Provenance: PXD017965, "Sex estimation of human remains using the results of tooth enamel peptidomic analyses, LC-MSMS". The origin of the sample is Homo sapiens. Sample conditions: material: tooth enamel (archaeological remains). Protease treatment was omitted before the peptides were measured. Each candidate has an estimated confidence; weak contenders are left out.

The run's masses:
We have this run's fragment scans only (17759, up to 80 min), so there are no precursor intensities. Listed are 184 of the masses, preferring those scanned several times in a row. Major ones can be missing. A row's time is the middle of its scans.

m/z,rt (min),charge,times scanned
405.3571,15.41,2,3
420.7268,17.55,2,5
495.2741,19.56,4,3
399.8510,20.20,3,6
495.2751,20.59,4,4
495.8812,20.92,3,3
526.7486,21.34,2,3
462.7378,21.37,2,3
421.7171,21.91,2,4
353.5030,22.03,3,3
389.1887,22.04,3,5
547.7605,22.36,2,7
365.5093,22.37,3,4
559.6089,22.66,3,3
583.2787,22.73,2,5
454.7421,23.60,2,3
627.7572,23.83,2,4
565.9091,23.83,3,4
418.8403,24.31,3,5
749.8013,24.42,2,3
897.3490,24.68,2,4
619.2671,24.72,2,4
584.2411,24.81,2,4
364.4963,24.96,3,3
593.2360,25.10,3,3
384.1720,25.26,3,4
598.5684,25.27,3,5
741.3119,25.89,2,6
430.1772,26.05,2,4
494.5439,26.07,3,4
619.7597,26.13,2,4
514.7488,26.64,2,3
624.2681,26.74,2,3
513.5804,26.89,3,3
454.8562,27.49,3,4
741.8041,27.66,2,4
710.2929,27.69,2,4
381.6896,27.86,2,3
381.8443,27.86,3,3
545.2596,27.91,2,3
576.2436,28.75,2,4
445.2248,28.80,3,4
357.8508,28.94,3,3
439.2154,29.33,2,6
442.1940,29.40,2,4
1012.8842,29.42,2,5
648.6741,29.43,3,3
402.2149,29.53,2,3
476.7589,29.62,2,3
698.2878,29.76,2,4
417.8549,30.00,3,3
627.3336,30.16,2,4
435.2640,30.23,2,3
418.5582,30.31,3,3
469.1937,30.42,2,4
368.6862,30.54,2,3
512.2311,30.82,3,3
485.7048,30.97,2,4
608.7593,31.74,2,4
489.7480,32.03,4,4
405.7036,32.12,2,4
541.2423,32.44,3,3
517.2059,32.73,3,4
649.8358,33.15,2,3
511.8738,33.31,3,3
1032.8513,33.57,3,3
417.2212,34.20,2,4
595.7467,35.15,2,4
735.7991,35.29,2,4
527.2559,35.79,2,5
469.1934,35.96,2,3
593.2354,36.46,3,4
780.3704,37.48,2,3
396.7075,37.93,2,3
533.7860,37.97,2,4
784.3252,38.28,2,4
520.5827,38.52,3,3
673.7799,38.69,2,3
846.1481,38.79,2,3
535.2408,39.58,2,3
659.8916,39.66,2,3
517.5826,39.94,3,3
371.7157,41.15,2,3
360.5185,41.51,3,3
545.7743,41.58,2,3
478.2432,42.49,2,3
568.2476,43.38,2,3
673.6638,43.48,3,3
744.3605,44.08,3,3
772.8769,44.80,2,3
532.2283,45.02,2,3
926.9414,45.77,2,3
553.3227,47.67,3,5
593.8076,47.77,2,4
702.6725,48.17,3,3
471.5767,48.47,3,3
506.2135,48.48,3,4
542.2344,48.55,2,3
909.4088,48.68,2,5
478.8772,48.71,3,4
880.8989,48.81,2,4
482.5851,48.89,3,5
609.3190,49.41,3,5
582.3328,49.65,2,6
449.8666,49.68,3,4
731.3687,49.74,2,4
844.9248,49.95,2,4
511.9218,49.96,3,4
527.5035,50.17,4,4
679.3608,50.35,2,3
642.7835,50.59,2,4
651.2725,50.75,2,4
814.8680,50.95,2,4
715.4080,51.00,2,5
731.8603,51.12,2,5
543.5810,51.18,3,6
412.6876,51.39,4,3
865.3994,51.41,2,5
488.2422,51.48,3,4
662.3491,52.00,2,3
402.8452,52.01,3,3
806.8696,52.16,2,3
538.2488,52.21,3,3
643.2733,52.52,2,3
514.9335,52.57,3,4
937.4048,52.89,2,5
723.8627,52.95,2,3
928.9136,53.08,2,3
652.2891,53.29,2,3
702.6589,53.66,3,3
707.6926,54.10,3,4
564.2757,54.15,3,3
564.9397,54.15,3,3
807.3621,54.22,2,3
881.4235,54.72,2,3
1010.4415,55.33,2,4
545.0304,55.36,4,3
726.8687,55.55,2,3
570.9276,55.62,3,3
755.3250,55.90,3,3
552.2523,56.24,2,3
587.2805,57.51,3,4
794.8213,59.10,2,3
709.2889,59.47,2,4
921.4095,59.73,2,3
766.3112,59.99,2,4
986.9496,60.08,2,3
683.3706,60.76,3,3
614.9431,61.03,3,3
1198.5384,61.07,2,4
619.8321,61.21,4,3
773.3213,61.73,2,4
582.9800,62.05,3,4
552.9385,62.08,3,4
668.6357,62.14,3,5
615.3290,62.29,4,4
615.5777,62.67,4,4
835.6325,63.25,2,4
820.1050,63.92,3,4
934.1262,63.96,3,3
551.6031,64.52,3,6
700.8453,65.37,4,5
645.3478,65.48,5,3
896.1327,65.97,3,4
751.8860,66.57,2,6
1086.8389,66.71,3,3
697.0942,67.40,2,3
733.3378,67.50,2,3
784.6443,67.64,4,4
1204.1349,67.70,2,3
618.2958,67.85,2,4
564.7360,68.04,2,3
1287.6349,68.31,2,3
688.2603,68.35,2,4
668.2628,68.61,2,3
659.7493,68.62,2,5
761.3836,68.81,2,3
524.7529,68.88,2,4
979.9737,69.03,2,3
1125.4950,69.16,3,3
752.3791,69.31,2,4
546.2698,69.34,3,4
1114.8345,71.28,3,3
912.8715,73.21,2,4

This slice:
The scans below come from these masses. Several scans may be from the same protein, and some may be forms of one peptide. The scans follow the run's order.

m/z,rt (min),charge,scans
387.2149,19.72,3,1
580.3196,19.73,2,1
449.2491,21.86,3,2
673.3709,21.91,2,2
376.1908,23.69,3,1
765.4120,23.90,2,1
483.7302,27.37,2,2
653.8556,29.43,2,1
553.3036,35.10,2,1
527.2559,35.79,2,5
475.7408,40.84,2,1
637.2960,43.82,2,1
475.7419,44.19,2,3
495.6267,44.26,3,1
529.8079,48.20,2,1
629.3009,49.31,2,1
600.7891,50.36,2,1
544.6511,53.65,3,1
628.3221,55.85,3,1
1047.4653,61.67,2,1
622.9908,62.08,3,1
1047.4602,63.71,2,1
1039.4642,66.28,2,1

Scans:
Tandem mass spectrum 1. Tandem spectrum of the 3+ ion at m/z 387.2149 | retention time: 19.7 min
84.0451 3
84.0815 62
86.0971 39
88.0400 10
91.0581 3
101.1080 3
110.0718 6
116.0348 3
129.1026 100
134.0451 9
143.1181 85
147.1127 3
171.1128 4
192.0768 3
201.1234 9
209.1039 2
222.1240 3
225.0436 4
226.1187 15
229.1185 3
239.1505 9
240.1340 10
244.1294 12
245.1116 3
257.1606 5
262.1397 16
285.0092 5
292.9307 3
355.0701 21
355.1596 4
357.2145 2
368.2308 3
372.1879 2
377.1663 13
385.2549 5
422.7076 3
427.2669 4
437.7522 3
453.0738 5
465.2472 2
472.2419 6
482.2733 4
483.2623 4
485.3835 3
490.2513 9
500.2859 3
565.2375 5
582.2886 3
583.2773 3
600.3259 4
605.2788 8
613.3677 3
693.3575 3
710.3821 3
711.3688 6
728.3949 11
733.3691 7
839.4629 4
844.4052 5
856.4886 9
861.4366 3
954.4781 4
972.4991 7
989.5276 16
Fragment matches:
y1 +D	134.0451
y2 +K	262.1397
y3 +D	377.1663
y4 +I	490.2513
y5 +D	605.2788
y6 +K	733.3691
y7 +Q	861.4366
y8 +K	989.5276
b2 +GI	171.1128
b4 +KQ	427.2669
y1-H2O	116.0348
y2-H2O	244.1294
y2-NH3	245.1116
y4-H2O	472.2419
y7-NH3	844.4052
y7-NH3++	422.7076
y8-NH3	972.4991
a2	143.1181
int. KDI	357.2145
int. QKD	372.1879
int. KQK	385.2549
int. KQKD	500.2859
imm Q-NH3	84.0451
imm K-NH3	84.0815
imm L/I	86.0971
imm D	88.0400
imm K	101.1080
Candidate: GIKQKDIDKD - secure, 99%
Protein: SPARC (SPARC, P09486)

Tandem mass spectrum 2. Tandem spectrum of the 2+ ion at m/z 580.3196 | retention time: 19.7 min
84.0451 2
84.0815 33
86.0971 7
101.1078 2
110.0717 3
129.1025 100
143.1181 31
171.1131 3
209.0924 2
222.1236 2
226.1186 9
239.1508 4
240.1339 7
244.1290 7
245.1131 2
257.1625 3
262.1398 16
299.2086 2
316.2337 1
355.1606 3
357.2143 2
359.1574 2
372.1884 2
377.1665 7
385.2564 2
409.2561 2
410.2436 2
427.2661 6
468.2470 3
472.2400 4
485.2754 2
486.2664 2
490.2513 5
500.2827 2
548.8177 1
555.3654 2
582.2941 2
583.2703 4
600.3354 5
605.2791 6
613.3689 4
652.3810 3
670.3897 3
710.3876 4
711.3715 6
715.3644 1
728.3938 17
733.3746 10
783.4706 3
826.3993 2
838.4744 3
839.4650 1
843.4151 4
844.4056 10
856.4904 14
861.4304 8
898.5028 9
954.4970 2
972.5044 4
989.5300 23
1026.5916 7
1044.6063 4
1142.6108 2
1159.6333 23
The same neutral mass as scan 1, in a different charge state and at about the same time. The peaks in common include that scan's b4, y2, y3, y4, y5, y6, y7 and y8.
Fragment matches:
y2 +KD	262.1398
y3 +D	377.1665
y4 +I	490.2513
y5 +D	605.2791
y6 +K	733.3746
y7 +Q	861.4304
y8 +K	989.5300
b2 +GI	171.1131
b3 +K	299.2086
b4 +Q	427.2661
b5 +K	555.3654
b6 +D	670.3897
b7 +I	783.4706
b8 +D	898.5028
b9 +K	1026.5916
y2-H2O	244.1290
y2-NH3	245.1131
y3-H2O	359.1574
y4-H2O	472.2400
y6-H2O	715.3644
y7-H2O	843.4151
y7-NH3	844.4056
y8-NH3	972.5044
y8-H2O++	486.2664
b4-H2O	409.2561
b4-NH3	410.2436
b6-H2O	652.3810
a2	143.1181
precursor	1159.6333
int. KQ	257.1625
int. KDI	357.2143
int. QKD	372.1884
int. KQK	385.2564
int. QKDI	485.2754
int. KQKD	500.2827
imm Q-NH3	84.0451
imm K-NH3	84.0815
imm L/I	86.0971
imm K	101.1078
Candidate: GIKQKDIDKD - secure, 99%
Protein: SPARC (SPARC, P09486)

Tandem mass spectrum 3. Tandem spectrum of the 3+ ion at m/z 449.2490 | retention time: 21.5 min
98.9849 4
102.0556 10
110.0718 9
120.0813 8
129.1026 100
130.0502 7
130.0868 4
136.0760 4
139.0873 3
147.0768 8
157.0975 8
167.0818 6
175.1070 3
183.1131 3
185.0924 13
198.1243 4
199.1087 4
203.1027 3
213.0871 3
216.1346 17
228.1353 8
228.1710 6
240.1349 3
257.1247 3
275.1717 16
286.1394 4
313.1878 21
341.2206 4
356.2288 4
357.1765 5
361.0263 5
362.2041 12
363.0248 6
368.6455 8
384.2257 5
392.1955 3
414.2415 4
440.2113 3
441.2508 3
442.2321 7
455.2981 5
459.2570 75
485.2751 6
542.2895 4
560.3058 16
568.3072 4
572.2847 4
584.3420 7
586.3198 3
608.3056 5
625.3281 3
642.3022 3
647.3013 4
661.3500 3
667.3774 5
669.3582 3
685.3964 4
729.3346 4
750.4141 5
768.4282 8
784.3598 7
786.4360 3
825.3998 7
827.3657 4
Fragment matches:
y1 +Q	147.0768
y2 +K	275.1717
y3 +S	362.2041
y4 +P	459.2570
y5 +T	560.3058
y6 +T	661.3500
b2 +VK	228.1710
b4 +AG	356.2288
b5 +V	455.2981
b6 +E	584.3420
b8 +TT	786.4360
y1-NH3	130.0502
y4-H2O	441.2508
y4-NH3	442.2321
y5-H2O	542.2895
b7-H2O	667.3774
b8-H2O	768.4282
int. AGV	228.1353
int. GVE	286.1394
int. PSK	313.1878
int. AGVE	357.1765
imm E	102.0556
Candidate: VKAGVETTTPSKQ - secure, 98%
Protein: Immunoglobulin lambda constant 2 (IGLC2, P0DOY2) (or a close relative)

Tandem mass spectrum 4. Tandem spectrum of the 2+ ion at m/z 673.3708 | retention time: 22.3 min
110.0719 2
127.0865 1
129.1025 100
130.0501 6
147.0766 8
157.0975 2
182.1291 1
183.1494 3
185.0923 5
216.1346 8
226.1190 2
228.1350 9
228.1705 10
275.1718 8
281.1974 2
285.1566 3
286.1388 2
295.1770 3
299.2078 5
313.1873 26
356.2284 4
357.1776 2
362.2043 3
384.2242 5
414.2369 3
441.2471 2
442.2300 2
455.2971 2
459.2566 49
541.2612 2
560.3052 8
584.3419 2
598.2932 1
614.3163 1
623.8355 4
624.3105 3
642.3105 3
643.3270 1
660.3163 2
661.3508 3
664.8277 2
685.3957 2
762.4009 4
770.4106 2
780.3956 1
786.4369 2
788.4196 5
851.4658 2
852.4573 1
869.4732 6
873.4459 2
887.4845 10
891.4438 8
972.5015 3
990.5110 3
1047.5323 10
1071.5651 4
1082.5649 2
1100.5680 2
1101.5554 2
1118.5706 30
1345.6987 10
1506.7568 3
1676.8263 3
The same neutral mass as scan 3, at another charge. Recurring here: that scan's b6, b8, y1, y2, y3, y4, y5 and y6.
Fragment matches:
y1 +Q	147.0766
y2 +K	275.1718
y3 +S	362.2043
y4 +P	459.2566
y5 +T	560.3052
y6 +T	661.3508
y7 +T	762.4009
y8 +E	891.4438
y9 +V	990.5110
y10 +G	1047.5323
y11 +A	1118.5706
y12++ +K	623.8355
b2 +VK	228.1705
b3 +A	299.2078
b4 +G	356.2284
b5 +V	455.2971
b6 +E	584.3419
b7 +T	685.3957
b8 +T	786.4369
b9 +T	887.4845
b11 +PS	1071.5651
y1-NH3	130.0501
y4-H2O	441.2471
y4-NH3	442.2300
y9-H2O	972.5015
y11-H2O	1100.5680
b3-H2O	281.1974
b9-H2O	869.4732
int. GV-CO	129.1025
int. GV	157.0975
int. PS	185.0923
int. SK	216.1346
int. AGV	228.1350
int. GVE	286.1388
int. PSK-H2O	295.1770
int. PSK	313.1873
int. AGVE	357.1776
int. TPSK	414.2369
Candidate: VKAGVETTTPSKQ - secure, 99%
Protein: Immunoglobulin lambda constant 2 (IGLC2, P0DOY2) (or a close relative)

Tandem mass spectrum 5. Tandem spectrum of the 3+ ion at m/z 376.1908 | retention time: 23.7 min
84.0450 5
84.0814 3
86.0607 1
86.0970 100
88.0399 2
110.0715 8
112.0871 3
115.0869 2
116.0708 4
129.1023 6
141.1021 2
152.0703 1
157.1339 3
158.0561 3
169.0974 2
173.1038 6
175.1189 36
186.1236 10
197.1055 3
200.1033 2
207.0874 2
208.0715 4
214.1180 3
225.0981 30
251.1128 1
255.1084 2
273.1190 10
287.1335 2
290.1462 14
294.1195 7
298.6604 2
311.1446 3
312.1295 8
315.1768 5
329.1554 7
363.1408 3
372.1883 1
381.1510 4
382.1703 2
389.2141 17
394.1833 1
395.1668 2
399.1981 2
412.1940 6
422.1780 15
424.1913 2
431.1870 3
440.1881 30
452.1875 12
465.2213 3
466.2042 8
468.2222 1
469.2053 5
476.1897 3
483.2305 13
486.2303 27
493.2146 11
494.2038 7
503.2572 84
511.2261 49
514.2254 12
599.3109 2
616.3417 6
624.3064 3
Fragment matches:
y1 +R	175.1189
y2 +D	290.1462
y3 +V	389.2141
y4 +N	503.2572
y5 +I	616.3417
b2 +SH	225.0981
b3 +S	312.1295
b4 +Q	440.1881
b5 +A	511.2261
b6 +I	624.3064
y2-NH3	273.1190
y3-NH3	372.1883
y4-NH3	486.2303
y5-NH3	599.3109
b2-H2O	207.0874
b3-H2O	294.1195
b4-H2O	422.1780
b5-H2O	493.2146
b5-NH3	494.2038
a2	197.1055
a4	412.1940
a5	483.2305
int. NV-CO	186.1236
int. QA	200.1033
int. NV	214.1180
int. SQA	287.1335
int. HSQA	424.1913
imm Q-NH3	84.0450
imm L/I	86.0970
imm D	88.0399
imm H	110.0715
imm R-NH3	112.0871
Candidate: SHSQAINVDR - secure, 99%
Protein: Amelogenin, Y isoform (AMELY, Q99218)

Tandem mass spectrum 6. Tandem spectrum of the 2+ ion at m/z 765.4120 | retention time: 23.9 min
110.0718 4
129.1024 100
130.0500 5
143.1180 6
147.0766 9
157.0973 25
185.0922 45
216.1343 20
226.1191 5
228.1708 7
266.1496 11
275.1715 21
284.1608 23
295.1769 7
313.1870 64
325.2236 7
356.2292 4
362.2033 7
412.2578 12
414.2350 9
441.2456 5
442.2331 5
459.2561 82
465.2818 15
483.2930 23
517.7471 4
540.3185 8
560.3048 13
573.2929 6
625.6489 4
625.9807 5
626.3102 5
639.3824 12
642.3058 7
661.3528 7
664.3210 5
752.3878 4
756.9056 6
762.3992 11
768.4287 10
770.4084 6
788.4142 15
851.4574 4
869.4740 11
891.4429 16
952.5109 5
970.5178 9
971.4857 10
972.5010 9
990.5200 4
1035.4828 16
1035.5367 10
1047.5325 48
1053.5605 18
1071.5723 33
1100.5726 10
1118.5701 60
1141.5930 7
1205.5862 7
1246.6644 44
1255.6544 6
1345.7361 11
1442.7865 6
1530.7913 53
Relative to scan 4, this peptide measures about 184.08 Da heavier. Shared peaks include that scan's y4, y5, y6, y7, y8, y9, y10 and y11. Moved by the same mass: that scan's b2 to 412.2578 (b4 here), b3 to 483.2930 (b5 here), b4 to 540.3185 (b6 here), b5 to 639.3824 (b7 here), b6 to 768.4287 (b8 here).
Fragment matches:
y1 +Q	147.0766
y2 +K	275.1715
y3 +S	362.2033
y4 +P	459.2561
y5 +T	560.3048
y6 +T	661.3528
y7 +T	762.3992
y8 +E	891.4429
y9 +V	990.5200
y10 +G	1047.5325
y11 +A	1118.5701
y12 +K	1246.6644
y13 +V	1345.7361
y14 +P	1442.7865
b2 +SP	185.0922
b3 +V	284.1608
b4 +K	412.2578
b5 +A	483.2930
b6 +G	540.3185
b7 +V	639.3824
b8 +E	768.4287
b9 +T	869.4740
b10 +T	970.5178
b11 +T	1071.5723
b13 +PS	1255.6544
y1-NH3	130.0500
y4-H2O	441.2456
y4-NH3	442.2331
y9-H2O	972.5010
b3-H2O	266.1496
b5-H2O	465.2818
b9-H2O	851.4574
b10-H2O	952.5109
b11-H2O	1053.5605
a2	157.0973
precursor-NH3++	756.9056
int. SK	216.1343
int. VK	228.1708
int. PSK-H2O	295.1769
int. PSK	313.1870
int. PVK	325.2236
int. VKAG	356.2292
int. TPSK	414.2350
Candidate: SPVKAGVETTTPSKQ - secure, 99%
Protein: Immunoglobulin lambda constant 2 (IGLC2, P0DOY2) (or a close relative)

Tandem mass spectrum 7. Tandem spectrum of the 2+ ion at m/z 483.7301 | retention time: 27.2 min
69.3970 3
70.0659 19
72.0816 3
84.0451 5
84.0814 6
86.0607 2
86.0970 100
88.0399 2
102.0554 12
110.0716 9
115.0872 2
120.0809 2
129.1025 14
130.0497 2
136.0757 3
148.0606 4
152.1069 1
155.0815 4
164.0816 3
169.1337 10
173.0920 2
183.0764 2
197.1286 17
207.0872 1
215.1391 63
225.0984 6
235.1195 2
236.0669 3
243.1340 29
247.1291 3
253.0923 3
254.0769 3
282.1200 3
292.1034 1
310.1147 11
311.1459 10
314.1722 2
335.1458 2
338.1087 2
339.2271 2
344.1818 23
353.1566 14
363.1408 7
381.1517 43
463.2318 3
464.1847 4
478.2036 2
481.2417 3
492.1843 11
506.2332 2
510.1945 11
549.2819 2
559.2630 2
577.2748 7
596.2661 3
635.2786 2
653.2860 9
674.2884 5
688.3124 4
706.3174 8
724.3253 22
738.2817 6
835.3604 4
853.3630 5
Fragment matches:
y1 +E	148.0606
y2 +V	247.1291
y3 +P	344.1818
y4 +H	481.2417
y5 +D	596.2661
y6 +G	653.2860
y7 +A	724.3253
y8 +E	853.3630
b2 +LE	243.1340
b3 +A	314.1722
y1-H2O	130.0497
y4-H2O	463.2318
y6-H2O	635.2786
y7-H2O	706.3174
y8-H2O	835.3604
a2	215.1391
int. PV-CO	169.1337
int. PV	197.1286
int. DH-CO	225.0984
int. HP	235.1195
int. DH	253.0923
int. GDH	310.1147
int. AGDH	381.1517
imm P	70.0659
imm V	72.0816
imm E-H2O	84.0451
imm L/I	86.0970
imm D	88.0399
imm E	102.0554
imm H	110.0716
Candidate: LEAGDHPVE - secure, 99%
Protein: SPARC (SPARC, P09486)

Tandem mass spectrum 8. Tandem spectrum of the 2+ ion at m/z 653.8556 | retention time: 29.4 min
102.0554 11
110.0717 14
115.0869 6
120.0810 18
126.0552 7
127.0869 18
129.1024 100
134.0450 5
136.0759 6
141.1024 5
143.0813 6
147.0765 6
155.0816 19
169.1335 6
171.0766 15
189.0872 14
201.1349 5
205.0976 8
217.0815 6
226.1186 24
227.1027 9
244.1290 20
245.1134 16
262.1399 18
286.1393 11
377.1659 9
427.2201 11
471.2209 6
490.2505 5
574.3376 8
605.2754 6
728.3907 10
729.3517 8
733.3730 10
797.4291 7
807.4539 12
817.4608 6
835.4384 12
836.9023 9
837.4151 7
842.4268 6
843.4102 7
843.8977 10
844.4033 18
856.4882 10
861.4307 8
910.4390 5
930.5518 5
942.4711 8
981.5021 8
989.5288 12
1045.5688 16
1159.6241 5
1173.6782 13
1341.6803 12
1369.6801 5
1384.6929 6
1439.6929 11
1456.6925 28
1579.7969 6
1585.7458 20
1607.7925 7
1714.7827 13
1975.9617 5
Against scan 2, the neutral mass is about 147.07 Da heavier. The peaks in common include scan 2's y2, y3, y4, y5, y6, y7 and y8. Moved by the same mass: that scan's b4 to 574.3376 (b5 here), b6 to 817.4608 (b7 here), b7 to 930.5518 (b8 here), b8 to 1045.5688 (b9 here).
Fragment matches:
y1 +D	134.0450
y2 +K	262.1399
y3 +D	377.1659
y4 +I	490.2505
y5 +D	605.2754
y6 +K	733.3730
y7 +Q	861.4307
y8 +K	989.5288
y10 +GI	1159.6241
b2 +FG	205.0976
b5 +IKQ	574.3376
b7 +KD	817.4608
b8 +I	930.5518
b9 +D	1045.5688
y2-H2O	244.1290
y2-NH3	245.1134
y7-NH3	844.4033
imm F	120.0810
Candidate: FGIKQKDIDKD - secure, 99%
Protein: SPARC (SPARC, P09486)

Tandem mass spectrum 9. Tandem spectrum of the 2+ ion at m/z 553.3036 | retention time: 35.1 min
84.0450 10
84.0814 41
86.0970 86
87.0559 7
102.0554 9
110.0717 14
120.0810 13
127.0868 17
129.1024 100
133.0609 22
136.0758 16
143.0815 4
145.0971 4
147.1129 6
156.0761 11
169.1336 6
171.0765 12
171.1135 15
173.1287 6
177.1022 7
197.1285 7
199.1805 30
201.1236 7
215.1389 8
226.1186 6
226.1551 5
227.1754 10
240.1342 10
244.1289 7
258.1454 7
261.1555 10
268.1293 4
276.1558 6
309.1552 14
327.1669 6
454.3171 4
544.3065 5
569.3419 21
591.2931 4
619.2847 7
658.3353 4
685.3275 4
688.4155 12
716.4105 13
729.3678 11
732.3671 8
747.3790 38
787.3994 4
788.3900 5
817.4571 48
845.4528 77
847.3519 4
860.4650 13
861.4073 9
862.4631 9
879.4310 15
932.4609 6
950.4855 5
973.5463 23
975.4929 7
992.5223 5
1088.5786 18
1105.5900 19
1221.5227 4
Fragment matches:
y1 +N	133.0609
y2 +K	261.1555
y7	879.4310
y8 +L	992.5223
b2 +LL	227.1754
b4 +AR	454.3171
b5 +D	569.3419
b6 +F	716.4105
b7 +E	845.4528
b8 +K	973.5463
y2-NH3	244.1289
y8-NH3	975.4929
a2	199.1805
a6	688.4155
a7	817.4571
imm E-H2O	84.0450
imm K-NH3	84.0814
imm L/I	86.0970
imm N	87.0559
imm E	102.0554
imm F	120.0810
Candidate: LLARDFEKN - secure, 99%
Protein: SPARC (SPARC, P09486)

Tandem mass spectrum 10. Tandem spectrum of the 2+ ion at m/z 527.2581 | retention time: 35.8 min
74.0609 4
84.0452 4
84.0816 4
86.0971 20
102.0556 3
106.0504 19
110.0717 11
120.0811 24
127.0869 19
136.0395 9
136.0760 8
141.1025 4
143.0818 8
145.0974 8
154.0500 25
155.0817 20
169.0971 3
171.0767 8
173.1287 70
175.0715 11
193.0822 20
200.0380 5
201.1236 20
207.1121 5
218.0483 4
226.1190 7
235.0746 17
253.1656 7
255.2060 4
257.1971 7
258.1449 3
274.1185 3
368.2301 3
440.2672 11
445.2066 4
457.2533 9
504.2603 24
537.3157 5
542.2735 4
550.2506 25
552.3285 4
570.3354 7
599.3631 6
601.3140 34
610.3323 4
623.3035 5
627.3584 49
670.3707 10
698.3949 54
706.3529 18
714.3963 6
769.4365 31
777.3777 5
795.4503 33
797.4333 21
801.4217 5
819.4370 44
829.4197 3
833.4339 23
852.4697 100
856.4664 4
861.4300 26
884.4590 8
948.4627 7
Fragment matches:
y1 +S	106.0504
y2 +S	193.0822
y5 +PPY	550.2506
y6 +R	706.3529
y7 +I	819.4370
b2 +SM(+15.99)	235.0746
b4 +IR	504.2603
b5 +P	601.3140
b7 +PY	861.4300
b8 +S	948.4627
y2-H2O	175.0715
y7-H2O	801.4217
b2-CH4SO	171.0767
b5-CH4SO	537.3157
b7-CH4SO	797.4333
b8-CH4SO	884.4590
a7	833.4339
int. PPYS	445.2066
imm L/I	86.0971
imm Y	136.0760
Candidate: SM(+15.99)IRPPYSS - secure, 99%
Protein: Amelogenin, Y isoform (AMELY, Q99218)

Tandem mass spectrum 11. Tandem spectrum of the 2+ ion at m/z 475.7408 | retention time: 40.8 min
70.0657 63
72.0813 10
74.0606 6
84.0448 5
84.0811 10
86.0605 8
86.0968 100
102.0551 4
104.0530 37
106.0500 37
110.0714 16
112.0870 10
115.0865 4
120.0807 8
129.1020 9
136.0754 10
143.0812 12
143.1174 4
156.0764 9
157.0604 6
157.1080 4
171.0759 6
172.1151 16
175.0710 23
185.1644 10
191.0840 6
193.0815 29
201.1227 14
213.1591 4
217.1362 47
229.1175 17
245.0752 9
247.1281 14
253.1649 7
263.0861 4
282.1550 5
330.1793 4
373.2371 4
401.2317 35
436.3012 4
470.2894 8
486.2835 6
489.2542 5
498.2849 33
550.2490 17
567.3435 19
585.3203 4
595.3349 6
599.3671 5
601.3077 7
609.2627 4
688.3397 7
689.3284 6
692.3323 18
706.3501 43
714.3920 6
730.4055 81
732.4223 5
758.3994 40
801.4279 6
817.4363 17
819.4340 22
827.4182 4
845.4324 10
Relative to scan 10, the neutral mass is about 103.03 Da lighter. Shared peaks include that scan's y1, y2, y5, y6 and y7. Shifted by that mass: scan 10's b4 to 401.2317 (b3 here), b5 to 498.2849 (b4 here), b7 to 758.3994 (b6 here), b8 to 845.4324 (b7 here).
Fragment matches:
y1 +S	106.0500
y2 +S	193.0815
y5 +PPY	550.2490
y6 +R	706.3501
y7 +I	819.4340
b3 +MIR	401.2317
b4 +P	498.2849
b5 +P	595.3349
b6 +Y	758.3994
b7 +S	845.4324
y2-H2O	175.0710
y6-H2O	688.3397
y6-NH3	689.3284
y7-H2O	801.4279
b7-H2O	827.4182
a2	217.1362
a3	373.2371
a4	470.2894
a5	567.3435
a6	730.4055
a7	817.4363
imm P	70.0657
imm L/I	86.0968
imm M	104.0530
imm R-NH3	112.0870
imm Y	136.0754
Candidate: MIRPPYSS - secure, 99%
Protein: Amelogenin, Y isoform (AMELY, Q99218)

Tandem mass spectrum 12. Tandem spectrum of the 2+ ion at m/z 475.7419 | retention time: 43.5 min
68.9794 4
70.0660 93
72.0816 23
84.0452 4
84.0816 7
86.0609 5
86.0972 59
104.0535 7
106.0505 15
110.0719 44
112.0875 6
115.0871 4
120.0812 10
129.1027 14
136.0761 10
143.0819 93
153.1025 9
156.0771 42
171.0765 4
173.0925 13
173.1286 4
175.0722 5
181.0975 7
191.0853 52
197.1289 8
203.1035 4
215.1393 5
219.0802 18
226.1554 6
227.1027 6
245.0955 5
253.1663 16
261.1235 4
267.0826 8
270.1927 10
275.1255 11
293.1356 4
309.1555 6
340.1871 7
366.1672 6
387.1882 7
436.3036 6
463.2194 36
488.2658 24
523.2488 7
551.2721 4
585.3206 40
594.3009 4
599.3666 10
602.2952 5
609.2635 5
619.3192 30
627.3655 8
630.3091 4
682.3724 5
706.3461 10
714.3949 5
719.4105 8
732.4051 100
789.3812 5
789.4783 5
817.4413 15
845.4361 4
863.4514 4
Fragment matches:
y1 +S	106.0505
y3 +PY	366.1672
y4 +P	463.2194
y5 +R	619.3192
y6 +I	732.4051
y7 +M	863.4514
b2 +SM	219.0802
b4 +IR	488.2658
b5 +P	585.3206
b6 +P	682.3724
b7 +Y	845.4361
y5-NH3	602.2952
y6-H2O	714.3949
a2	191.0853
a7	817.4413
int. PY	261.1235
int. IR	270.1927
imm P	70.0660
imm L/I	86.0972
imm M	104.0535
imm R-NH3	112.0875
imm Y	136.0761
Candidate: SMIRPPYS - secure, 99%
Protein: Amelogenin, Y isoform (AMELY, Q99218)

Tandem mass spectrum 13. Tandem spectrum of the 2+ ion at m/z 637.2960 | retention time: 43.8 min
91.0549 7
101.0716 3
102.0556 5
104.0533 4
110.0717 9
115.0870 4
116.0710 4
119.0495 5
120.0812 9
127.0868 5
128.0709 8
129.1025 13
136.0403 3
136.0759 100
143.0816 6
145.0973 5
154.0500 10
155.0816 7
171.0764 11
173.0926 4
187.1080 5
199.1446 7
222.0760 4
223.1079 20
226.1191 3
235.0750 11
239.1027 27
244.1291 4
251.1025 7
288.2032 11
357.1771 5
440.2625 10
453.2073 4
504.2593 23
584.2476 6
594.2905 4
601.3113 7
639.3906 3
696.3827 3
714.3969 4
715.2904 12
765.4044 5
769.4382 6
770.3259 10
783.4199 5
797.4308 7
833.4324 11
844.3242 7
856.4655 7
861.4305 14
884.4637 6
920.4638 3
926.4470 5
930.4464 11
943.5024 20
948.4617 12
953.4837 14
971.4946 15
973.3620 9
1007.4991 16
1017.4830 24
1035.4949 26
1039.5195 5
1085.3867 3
Against scan 10, this peptide measures about 220.08 Da heavier. Shared peaks include that scan's b2, b4, b5, b7 and b8. Moved by the same mass: scan 10's y6 to 926.4470 (y8 here), y7 to 1039.5195 (y9 here).
Fragment matches:
y2 +YG	239.1027
y8	926.4470
y9 +I	1039.5195
b2 +SM(+15.99)	235.0750
b4 +IR	504.2593
b5 +P	601.3113
b7 +PY	861.4305
b8 +S	948.4617
b9 +S	1035.4949
b2-CH4SO	171.0764
b4-CH4SO	440.2625
b7-CH4SO	797.4308
b8-CH4SO	884.4637
b8-H2O	930.4464
b9-CH4SO	971.4946
b9-H2O	1017.4830
a7	833.4324
a8	920.4638
a9	1007.4991
int. YS-CO	223.1079
int. YS	251.1025
imm M	104.0533
imm Y	136.0759
Candidate: SM(+15.99)IRPPYSSYG - secure, 99%
Protein: Amelogenin, Y isoform (AMELY, Q99218)

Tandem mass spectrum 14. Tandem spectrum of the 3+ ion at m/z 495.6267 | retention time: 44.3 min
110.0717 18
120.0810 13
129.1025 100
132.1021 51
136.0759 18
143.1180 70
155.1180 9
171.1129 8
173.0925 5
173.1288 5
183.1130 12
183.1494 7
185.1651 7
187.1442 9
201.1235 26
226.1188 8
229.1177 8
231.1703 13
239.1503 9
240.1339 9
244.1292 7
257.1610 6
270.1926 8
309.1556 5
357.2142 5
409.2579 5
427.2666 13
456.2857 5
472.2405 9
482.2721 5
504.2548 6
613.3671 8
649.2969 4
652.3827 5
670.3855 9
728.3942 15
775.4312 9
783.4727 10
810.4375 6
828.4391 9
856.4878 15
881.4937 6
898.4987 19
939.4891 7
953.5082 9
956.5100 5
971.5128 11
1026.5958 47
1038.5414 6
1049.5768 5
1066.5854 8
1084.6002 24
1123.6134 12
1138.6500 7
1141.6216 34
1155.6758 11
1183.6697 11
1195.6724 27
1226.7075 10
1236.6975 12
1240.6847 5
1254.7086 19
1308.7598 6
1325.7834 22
Against scan 2, the neutral mass is about 325.23 Da heavier. Recurring here: scan 2's b2, b4, b6, b7, b8 and b9.
Fragment matches:
y1 +I	132.1021
y2 +V	231.1703
b2 +GI	171.1129
b4 +KQ	427.2666
b6 +KD	670.3855
b7 +I	783.4727
b8 +D	898.4987
b9 +K	1026.5958
b10 +D	1141.6216
b11 +L	1254.7086
b4-H2O	409.2579
b6-H2O	652.3827
b10-H2O	1123.6134
b11-H2O	1236.6975
a2	143.1180
a11	1226.7075
int. KDI	357.2142
int. KDID	472.2405
Candidate: GIKQKDIDKDLVI - secure, 99%
Protein: SPARC (SPARC, P09486)

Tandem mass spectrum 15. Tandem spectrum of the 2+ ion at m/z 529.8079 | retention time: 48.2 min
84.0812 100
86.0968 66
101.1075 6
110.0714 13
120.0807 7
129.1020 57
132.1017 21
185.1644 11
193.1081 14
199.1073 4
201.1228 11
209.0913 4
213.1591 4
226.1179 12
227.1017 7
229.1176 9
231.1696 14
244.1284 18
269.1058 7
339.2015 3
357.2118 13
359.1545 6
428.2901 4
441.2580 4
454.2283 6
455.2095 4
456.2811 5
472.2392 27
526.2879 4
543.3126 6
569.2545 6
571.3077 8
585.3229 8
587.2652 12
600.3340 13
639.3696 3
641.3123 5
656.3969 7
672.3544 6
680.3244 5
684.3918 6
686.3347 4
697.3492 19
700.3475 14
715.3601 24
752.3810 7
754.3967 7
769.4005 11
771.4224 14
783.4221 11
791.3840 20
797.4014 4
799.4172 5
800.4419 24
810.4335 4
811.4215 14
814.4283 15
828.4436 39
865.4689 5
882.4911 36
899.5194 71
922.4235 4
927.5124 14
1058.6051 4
Against scan 14, this peptide measures about 426.26 Da lighter. Recurring here: that scan's y1 and y2. Moved by the same mass: that scan's b6 to 244.1284 (b2 here), b7 to 357.2118 (b3 here), b8 to 472.2392 (b4 here), b9 to 600.3340 (b5 here), b10 to 715.3601 (b6 here).
Fragment matches:
y1 +I	132.1017
y2 +V	231.1696
b2 +KD	244.1284
b3 +I	357.2118
b4 +D	472.2392
b5 +K	600.3340
b6 +D	715.3601
b7 +L	828.4436
b8 +V	927.5124
y2-H2O	213.1591
y6-H2O	684.3918
b2-H2O	226.1179
b2-NH3	227.1017
b3-H2O	339.2015
b4-H2O	454.2283
b4-NH3	455.2095
b6-H2O	697.3492
b7-H2O	810.4335
b7-NH3	811.4215
a1	101.1075
a8	899.5194
precursor	1058.6051
int. DKD	359.1545
int. KDLV	456.2811
imm K-NH3	84.0812
imm L/I	86.0968
Candidate: KDIDKDLVI - secure, 99%
Protein: SPARC (SPARC, P09486)

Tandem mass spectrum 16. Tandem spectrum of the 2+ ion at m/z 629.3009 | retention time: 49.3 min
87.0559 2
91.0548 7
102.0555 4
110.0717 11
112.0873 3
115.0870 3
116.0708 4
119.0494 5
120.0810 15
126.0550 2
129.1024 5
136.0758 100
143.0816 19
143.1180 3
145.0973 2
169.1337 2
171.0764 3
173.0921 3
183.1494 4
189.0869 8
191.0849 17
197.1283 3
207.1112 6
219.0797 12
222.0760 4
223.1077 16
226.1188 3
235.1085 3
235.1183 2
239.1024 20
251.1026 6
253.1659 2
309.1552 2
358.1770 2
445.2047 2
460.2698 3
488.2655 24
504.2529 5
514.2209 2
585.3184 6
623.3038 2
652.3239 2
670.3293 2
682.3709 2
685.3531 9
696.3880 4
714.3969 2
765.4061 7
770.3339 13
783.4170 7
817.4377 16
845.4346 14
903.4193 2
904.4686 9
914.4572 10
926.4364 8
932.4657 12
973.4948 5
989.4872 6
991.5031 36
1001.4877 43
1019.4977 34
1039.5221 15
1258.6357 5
Relative to scan 13, the neutral mass is about 15.99 Da lighter. Recurring here: scan 13's y2, y8 and y9. Shifted by that mass: scan 13's b2 to 219.0797, b4 to 488.2655, b5 to 585.3184, b7 to 845.4346, b8 to 932.4657.
Fragment matches:
y2 +YG	239.1024
y7	770.3339
y8 +R	926.4364
y9 +I	1039.5221
b2 +SM	219.0797
b4 +IR	488.2655
b5 +P	585.3184
b6 +P	682.3709
b7 +Y	845.4346
b8 +S	932.4657
b9 +S	1019.4977
b8-H2O	914.4572
b9-H2O	1001.4877
a2	191.0849
a4	460.2698
a7	817.4377
a8	904.4686
a9	991.5031
int. YS-CO	223.1077
int. YS	251.1026
int. PPY	358.1770
int. PPYS	445.2047
imm R-NH3	112.0873
imm Y	136.0758
Candidate: SMIRPPYSSYG - secure, 99%
Protein: Amelogenin, Y isoform (AMELY, Q99218)

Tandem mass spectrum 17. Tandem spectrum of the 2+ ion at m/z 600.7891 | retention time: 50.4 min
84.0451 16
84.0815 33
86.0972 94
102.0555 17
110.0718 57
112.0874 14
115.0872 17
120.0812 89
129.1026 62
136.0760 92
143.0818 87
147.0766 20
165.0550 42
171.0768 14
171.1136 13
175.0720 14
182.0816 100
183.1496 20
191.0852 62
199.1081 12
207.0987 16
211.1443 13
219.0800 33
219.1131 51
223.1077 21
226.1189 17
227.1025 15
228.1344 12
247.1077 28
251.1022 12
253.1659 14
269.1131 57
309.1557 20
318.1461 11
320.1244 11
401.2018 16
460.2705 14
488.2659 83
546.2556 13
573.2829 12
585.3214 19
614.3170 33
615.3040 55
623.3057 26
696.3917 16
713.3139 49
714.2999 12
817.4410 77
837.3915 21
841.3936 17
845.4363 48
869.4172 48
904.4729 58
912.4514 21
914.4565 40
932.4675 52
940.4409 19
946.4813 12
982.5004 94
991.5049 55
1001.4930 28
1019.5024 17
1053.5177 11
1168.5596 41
Against scan 16, this peptide measures about 57.02 Da lighter. Recurring here: that scan's b2, b4, b5, b7, b8 and b9. Moved by the same mass: that scan's y2 to 182.0816 (y1 here), y7 to 713.3139 (y6 here), y8 to 869.4172 (y7 here), y9 to 982.5004 (y8 here).
Fragment matches:
y1 +Y	182.0816
y2 +S	269.1131
y6	713.3139
y7 +R	869.4172
y8 +I	982.5004
b2 +SM	219.0800
b4 +IR	488.2659
b5 +P	585.3214
b7 +PY	845.4363
b8 +S	932.4675
b9 +S	1019.5024
y2-H2O	251.1022
b8-H2O	914.4565
b9-H2O	1001.4930
a2	191.0852
a4	460.2705
a7	817.4410
a8	904.4729
a9	991.5049
int. SS-CO	147.0766
int. SS	175.0720
imm L/I	86.0972
imm R-NH3	112.0874
imm Y	136.0760
Candidate: SMIRPPYSSY - secure, 99%
Protein: Amelogenin, Y isoform (AMELY, Q99218)

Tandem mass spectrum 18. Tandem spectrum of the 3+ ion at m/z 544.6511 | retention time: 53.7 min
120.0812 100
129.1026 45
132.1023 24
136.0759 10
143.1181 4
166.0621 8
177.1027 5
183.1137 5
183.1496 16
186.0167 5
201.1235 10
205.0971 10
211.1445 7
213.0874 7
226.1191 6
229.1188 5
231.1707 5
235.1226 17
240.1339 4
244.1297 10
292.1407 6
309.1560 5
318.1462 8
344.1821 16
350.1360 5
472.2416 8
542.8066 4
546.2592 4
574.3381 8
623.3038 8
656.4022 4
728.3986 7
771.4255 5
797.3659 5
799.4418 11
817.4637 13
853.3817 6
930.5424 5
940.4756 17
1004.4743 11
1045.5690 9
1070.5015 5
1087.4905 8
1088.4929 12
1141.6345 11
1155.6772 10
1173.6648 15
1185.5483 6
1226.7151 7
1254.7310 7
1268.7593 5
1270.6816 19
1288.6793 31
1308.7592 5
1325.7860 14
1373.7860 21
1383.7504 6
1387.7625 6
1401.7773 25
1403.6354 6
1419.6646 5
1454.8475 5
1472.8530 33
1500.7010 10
Against scan 14, the neutral mass is about 147.07 Da heavier. The peaks in common include that scan's y1 and y2. Shifted by that mass: that scan's b4 to 574.3381 (b5 here), b6 to 817.4637 (b7 here), b7 to 930.5424 (b8 here), b8 to 1045.5690 (b9 here), b9 to 1173.6648 (b10 here).
Fragment matches:
y1 +I	132.1023
y2 +V	231.1707
b2 +FG	205.0971
b5 +IKQ	574.3381
b7 +KD	817.4637
b8 +I	930.5424
b9 +D	1045.5690
b10 +K	1173.6648
b12 +DL	1401.7773
b7-H2O	799.4418
b11-H2O	1270.6816
a2	177.1027
a12	1373.7860
int. KDID	472.2416
imm F	120.0812
Candidate: FGIKQKDIDKDLVI - secure, 99%
Protein: SPARC (SPARC, P09486)

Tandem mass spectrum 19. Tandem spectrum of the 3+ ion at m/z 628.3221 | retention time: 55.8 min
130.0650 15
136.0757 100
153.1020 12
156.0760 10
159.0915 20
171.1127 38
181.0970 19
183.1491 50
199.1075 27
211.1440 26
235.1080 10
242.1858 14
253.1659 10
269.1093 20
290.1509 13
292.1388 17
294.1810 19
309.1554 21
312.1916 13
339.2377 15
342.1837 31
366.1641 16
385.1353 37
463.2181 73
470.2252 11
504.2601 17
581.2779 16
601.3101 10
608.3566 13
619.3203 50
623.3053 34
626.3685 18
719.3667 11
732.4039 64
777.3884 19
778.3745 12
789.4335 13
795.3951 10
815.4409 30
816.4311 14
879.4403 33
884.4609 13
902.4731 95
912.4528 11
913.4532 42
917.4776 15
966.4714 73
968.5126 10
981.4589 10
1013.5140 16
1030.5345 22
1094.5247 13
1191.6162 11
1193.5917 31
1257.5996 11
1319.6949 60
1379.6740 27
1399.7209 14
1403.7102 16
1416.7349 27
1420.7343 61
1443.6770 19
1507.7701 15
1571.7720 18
Compared with scan 12, the neutral mass is about 932.48 Da heavier. Recurring here: scan 12's y3, y4, y5 and y6. Shifted by that mass: that scan's b4 to 1420.7343 (b11 here).
Fragment matches:
y2 +YS	269.1093
y3 +P	366.1641
y4 +P	463.2181
y5 +R	619.3203
y6 +I	732.4039
y7 +M(+15.99)	879.4403
y8 +S	966.4714
y9 +Q	1094.5247
y10 +Y	1257.5996
y11 +W	1443.6770
y12 +K	1571.7720
b2 +TP	199.1075
b3 +L	312.1916
b5 +KW	626.3685
b6 +Y	789.4335
b7 +Q	917.4776
b11	1420.7343
y5-H2O	601.3101
y7-CH4SO	815.4409
y8-CH4SO	902.4731
y9-CH4SO	1030.5345
y10-CH4SO	1193.5917
y11-CH4SO	1379.6740
y12-CH4SO	1507.7701
y12-H2O++	777.3884
b2-H2O	181.0970
b3-H2O	294.1810
b5-H2O	608.3566
b11-NH3	1403.7102
a2	171.1127
int. PL-CO	183.1491
int. PL	211.1440
int. LK	242.1858
int. PLK	339.2377
int. SM(+15.99)IR	504.2601
imm Y	136.0757
imm W	159.0915
Candidate: TPLKWYQSM(+15.99)IRPPYS - secure, 99%
Protein: Amelogenin, Y isoform (AMELY, Q99218)

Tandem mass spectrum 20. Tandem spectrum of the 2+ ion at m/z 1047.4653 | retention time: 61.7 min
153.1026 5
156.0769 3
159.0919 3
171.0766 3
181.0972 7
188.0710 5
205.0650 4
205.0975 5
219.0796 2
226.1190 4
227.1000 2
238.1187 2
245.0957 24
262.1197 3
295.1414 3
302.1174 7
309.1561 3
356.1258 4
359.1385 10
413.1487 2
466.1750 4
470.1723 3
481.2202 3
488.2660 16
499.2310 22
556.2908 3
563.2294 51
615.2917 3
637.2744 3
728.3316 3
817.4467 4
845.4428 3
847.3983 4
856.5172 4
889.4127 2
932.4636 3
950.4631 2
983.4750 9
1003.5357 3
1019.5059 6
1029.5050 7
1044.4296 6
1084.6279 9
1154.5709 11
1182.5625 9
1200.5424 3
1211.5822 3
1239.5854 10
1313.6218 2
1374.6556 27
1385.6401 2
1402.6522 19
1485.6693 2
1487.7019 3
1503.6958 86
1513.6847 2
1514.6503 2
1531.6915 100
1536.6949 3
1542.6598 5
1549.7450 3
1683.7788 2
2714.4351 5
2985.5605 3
Relative to scan 16, the neutral mass is about 836.33 Da heavier. The peaks in common include scan 16's b2, b4, b7, b8 and b9.
Fragment matches:
y1 +W	205.0975
y2 +G	262.1197
y4 +M(+15.99)G	466.1750
y5 +P	563.2294
b2 +SM	219.0796
b4 +IR	488.2660
b7 +PPY	845.4428
b8 +S	932.4636
b9 +S	1019.5059
b10 +Y	1182.5625
b11 +G	1239.5854
b12 +Y	1402.6522
b13 +E	1531.6915
y5-CH4SO	499.2310
y14-CH4SO	1542.6598
b12-NH3	1385.6401
b13-H2O	1513.6847
b13-NH3	1514.6503
a10	1154.5709
a11	1211.5822
a12	1374.6556
a13	1503.6958
int. M(+15.99)G	205.0650
int. PM(+15.99)	245.0957
int. PM(+15.99)G	302.1174
int. PM(+15.99)GG	359.1385
imm W	159.0919
Candidate: SMIRPPYSSYGYEPM(+15.99)GGW - probable, 90%
Protein: Amelogenin, Y isoform (AMELY, Q99218)

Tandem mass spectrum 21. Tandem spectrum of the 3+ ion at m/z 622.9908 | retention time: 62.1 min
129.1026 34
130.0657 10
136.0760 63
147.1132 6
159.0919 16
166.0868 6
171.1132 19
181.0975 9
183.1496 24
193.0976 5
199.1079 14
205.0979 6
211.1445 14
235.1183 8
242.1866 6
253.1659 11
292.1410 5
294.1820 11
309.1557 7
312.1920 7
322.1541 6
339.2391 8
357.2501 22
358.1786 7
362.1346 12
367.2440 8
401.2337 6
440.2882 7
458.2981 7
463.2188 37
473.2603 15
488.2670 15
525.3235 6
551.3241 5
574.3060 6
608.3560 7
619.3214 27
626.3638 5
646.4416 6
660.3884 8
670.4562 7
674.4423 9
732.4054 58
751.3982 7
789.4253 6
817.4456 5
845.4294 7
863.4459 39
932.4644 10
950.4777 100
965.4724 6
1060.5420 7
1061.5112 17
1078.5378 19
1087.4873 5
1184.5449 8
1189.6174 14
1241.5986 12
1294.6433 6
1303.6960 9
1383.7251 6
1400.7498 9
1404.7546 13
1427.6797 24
Relative to scan 19, the neutral mass is about 15.99 Da lighter. Recurring here: that scan's b2, b3, b5, b6, y4, y5 and y6. Shifted by that mass: that scan's b11 to 1404.7546, y7 to 863.4459, y8 to 950.4777, y9 to 1078.5378, y10 to 1241.5986.
Fragment matches:
y4	463.2188
y5 +R	619.3214
y6 +I	732.4054
y7 +M	863.4459
y8 +S	950.4777
y9 +Q	1078.5378
y10 +Y	1241.5986
y11 +W	1427.6797
b2 +TP	199.1079
b3 +L	312.1920
b4 +K	440.2882
b5 +W	626.3638
b6 +Y	789.4253
b11	1404.7546
b12++ +P	751.3982
y7-H2O	845.4294
y8-H2O	932.4644
y9-NH3	1061.5112
b2-H2O	181.0975
b3-H2O	294.1820
b5-H2O	608.3560
a2	171.1132
int. PL-CO	183.1496
int. PL	211.1445
int. LK	242.1866
int. PLK	339.2391
int. PPY	358.1786
int. IRP	367.2440
int. MIR	401.2337
int. SMIR	488.2670
imm Y	136.0760
imm W	159.0919
Candidate: TPLKWYQSMIRPPYS - secure, 99%
Protein: Amelogenin, Y isoform (AMELY, Q99218)

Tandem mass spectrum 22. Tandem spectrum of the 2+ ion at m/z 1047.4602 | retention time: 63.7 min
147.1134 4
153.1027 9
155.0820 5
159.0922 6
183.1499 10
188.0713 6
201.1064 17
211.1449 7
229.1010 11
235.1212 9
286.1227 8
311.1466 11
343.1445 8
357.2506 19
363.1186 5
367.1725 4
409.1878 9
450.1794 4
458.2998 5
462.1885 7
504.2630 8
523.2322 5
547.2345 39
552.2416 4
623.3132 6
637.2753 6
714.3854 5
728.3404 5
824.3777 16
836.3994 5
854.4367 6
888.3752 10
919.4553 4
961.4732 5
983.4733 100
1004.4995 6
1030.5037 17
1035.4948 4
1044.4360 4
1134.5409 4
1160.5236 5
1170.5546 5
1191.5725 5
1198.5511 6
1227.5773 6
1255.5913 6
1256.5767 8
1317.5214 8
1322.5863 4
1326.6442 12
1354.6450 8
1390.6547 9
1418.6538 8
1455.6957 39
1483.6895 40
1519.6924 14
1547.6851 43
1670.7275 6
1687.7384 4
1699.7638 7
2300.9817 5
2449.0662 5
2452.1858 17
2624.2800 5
Fragment matches:
y4	450.1794
y5 +P	547.2345
b4	504.2630
b9	1035.4948
b10 +Y	1198.5511
b11 +G	1255.5913
b12 +Y	1418.6538
b13 +E	1547.6851
b15++ +PM	888.3752
b12-CH4SO	1354.6450
b13-CH4SO	1483.6895
a11	1227.5773
a12	1390.6547
a13	1519.6924
imm W	159.0922
Candidate: SM(+15.99)IRPPYSSYGYEPMGGW - probable, 90%
Protein: Amelogenin, Y isoform (AMELY, Q99218)

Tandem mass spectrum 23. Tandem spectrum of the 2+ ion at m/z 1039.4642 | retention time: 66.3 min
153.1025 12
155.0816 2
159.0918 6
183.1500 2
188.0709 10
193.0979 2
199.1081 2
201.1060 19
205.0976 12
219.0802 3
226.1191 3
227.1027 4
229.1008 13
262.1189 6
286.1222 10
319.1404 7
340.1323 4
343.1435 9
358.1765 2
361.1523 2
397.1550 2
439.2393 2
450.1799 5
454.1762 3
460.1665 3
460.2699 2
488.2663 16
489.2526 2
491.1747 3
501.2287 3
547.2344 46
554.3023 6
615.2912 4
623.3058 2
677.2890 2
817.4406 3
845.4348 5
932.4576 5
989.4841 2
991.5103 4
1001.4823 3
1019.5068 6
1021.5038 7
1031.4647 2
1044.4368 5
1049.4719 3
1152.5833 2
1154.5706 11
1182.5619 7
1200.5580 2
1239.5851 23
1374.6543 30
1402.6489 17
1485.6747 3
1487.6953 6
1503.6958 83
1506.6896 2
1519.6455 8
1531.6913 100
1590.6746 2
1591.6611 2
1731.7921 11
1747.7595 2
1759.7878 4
Relative to scan 22, this peptide measures about 15.99 Da lighter. Recurring here: that scan's y4 and y5. Shifted by that mass: scan 22's b4 to 488.2663, b9 to 1019.5068, b10 to 1182.5619, b11 to 1239.5851, b12 to 1402.6489.
Fragment matches:
y1 +W	205.0976
y2 +G	262.1189
y3 +G	319.1404
y4 +M	450.1799
y5 +P	547.2344
b2 +SM	219.0802
b4 +IR	488.2663
b7 +PPY	845.4348
b9 +SS	1019.5068
b10 +Y	1182.5619
b11 +G	1239.5851
b12 +Y	1402.6489
b13 +E	1531.6913
b15 +PM	1759.7878
b9-H2O	1001.4823
a4	460.2699
a7	817.4406
a9	991.5103
a10	1154.5706
a12	1374.6543
a13	1503.6958
a15	1731.7921
int. EP-CO	199.1081
int. PM-CO	201.1060
int. EP	227.1027
int. PM	229.1008
int. PMG	286.1222
int. PMGG	343.1435
int. PPY	358.1765
imm W	159.0918
Candidate: SMIRPPYSSYGYEPMGGW - secure, 99%
Protein: Amelogenin, Y isoform (AMELY, Q99218)

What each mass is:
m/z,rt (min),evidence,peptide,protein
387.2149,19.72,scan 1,GIKQKDIDKD,SPARC
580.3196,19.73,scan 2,GIKQKDIDKD,SPARC
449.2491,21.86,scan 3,VKAGVETTTPSKQ,IGLC2 (or a close relative)
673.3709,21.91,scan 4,VKAGVETTTPSKQ,IGLC2 (or a close relative)
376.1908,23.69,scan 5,SHSQAINVDR,AMELY
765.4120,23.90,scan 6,SPVKAGVETTTPSKQ,IGLC2 (or a close relative)
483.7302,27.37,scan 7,LEAGDHPVE,SPARC
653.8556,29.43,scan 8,FGIKQKDIDKD,SPARC
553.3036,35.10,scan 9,LLARDFEKN,SPARC
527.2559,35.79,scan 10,SM(+15.99)IRPPYSS,AMELY
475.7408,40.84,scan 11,MIRPPYSS,AMELY
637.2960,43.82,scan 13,SM(+15.99)IRPPYSSYG,AMELY
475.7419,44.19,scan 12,SMIRPPYS,AMELY
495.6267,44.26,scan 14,GIKQKDIDKDLVI,SPARC
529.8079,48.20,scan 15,KDIDKDLVI,SPARC
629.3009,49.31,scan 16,SMIRPPYSSYG,AMELY
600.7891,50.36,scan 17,SMIRPPYSSY,AMELY
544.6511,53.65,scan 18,FGIKQKDIDKDLVI,SPARC
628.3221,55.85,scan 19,TPLKWYQSM(+15.99)IRPPYS,AMELY
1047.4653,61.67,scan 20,SMIRPPYSSYGYEPM(+15.99)GGW,AMELY
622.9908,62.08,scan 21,TPLKWYQSMIRPPYS,AMELY
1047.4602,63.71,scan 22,SM(+15.99)IRPPYSSYGYEPMGGW,AMELY
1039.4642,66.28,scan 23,SMIRPPYSSYGYEPMGGW,AMELY

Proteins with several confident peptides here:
- Scans 1, 2, 7, 8, 9, 14, 15 and 18: 7 peptides of SPARC (SPARC, P09486). These scans cover residues 206-223 and 290-303 of its 303 residues.
- Scans 3, 4 and 6: 2 peptides of Immunoglobulin lambda constant 2 (IGLC2, P0DOY2). These scans cover residues 47-61 of its 106 residues. Each could also come from a close relative.
- Scans 5, 10, 11, 12, 13, 16, 17, 19, 20, 21, 22 and 23: 8 peptides of Amelogenin, Y isoform (AMELY, Q99218). These scans cover residues 36-45 and 51-75 of its 206 residues.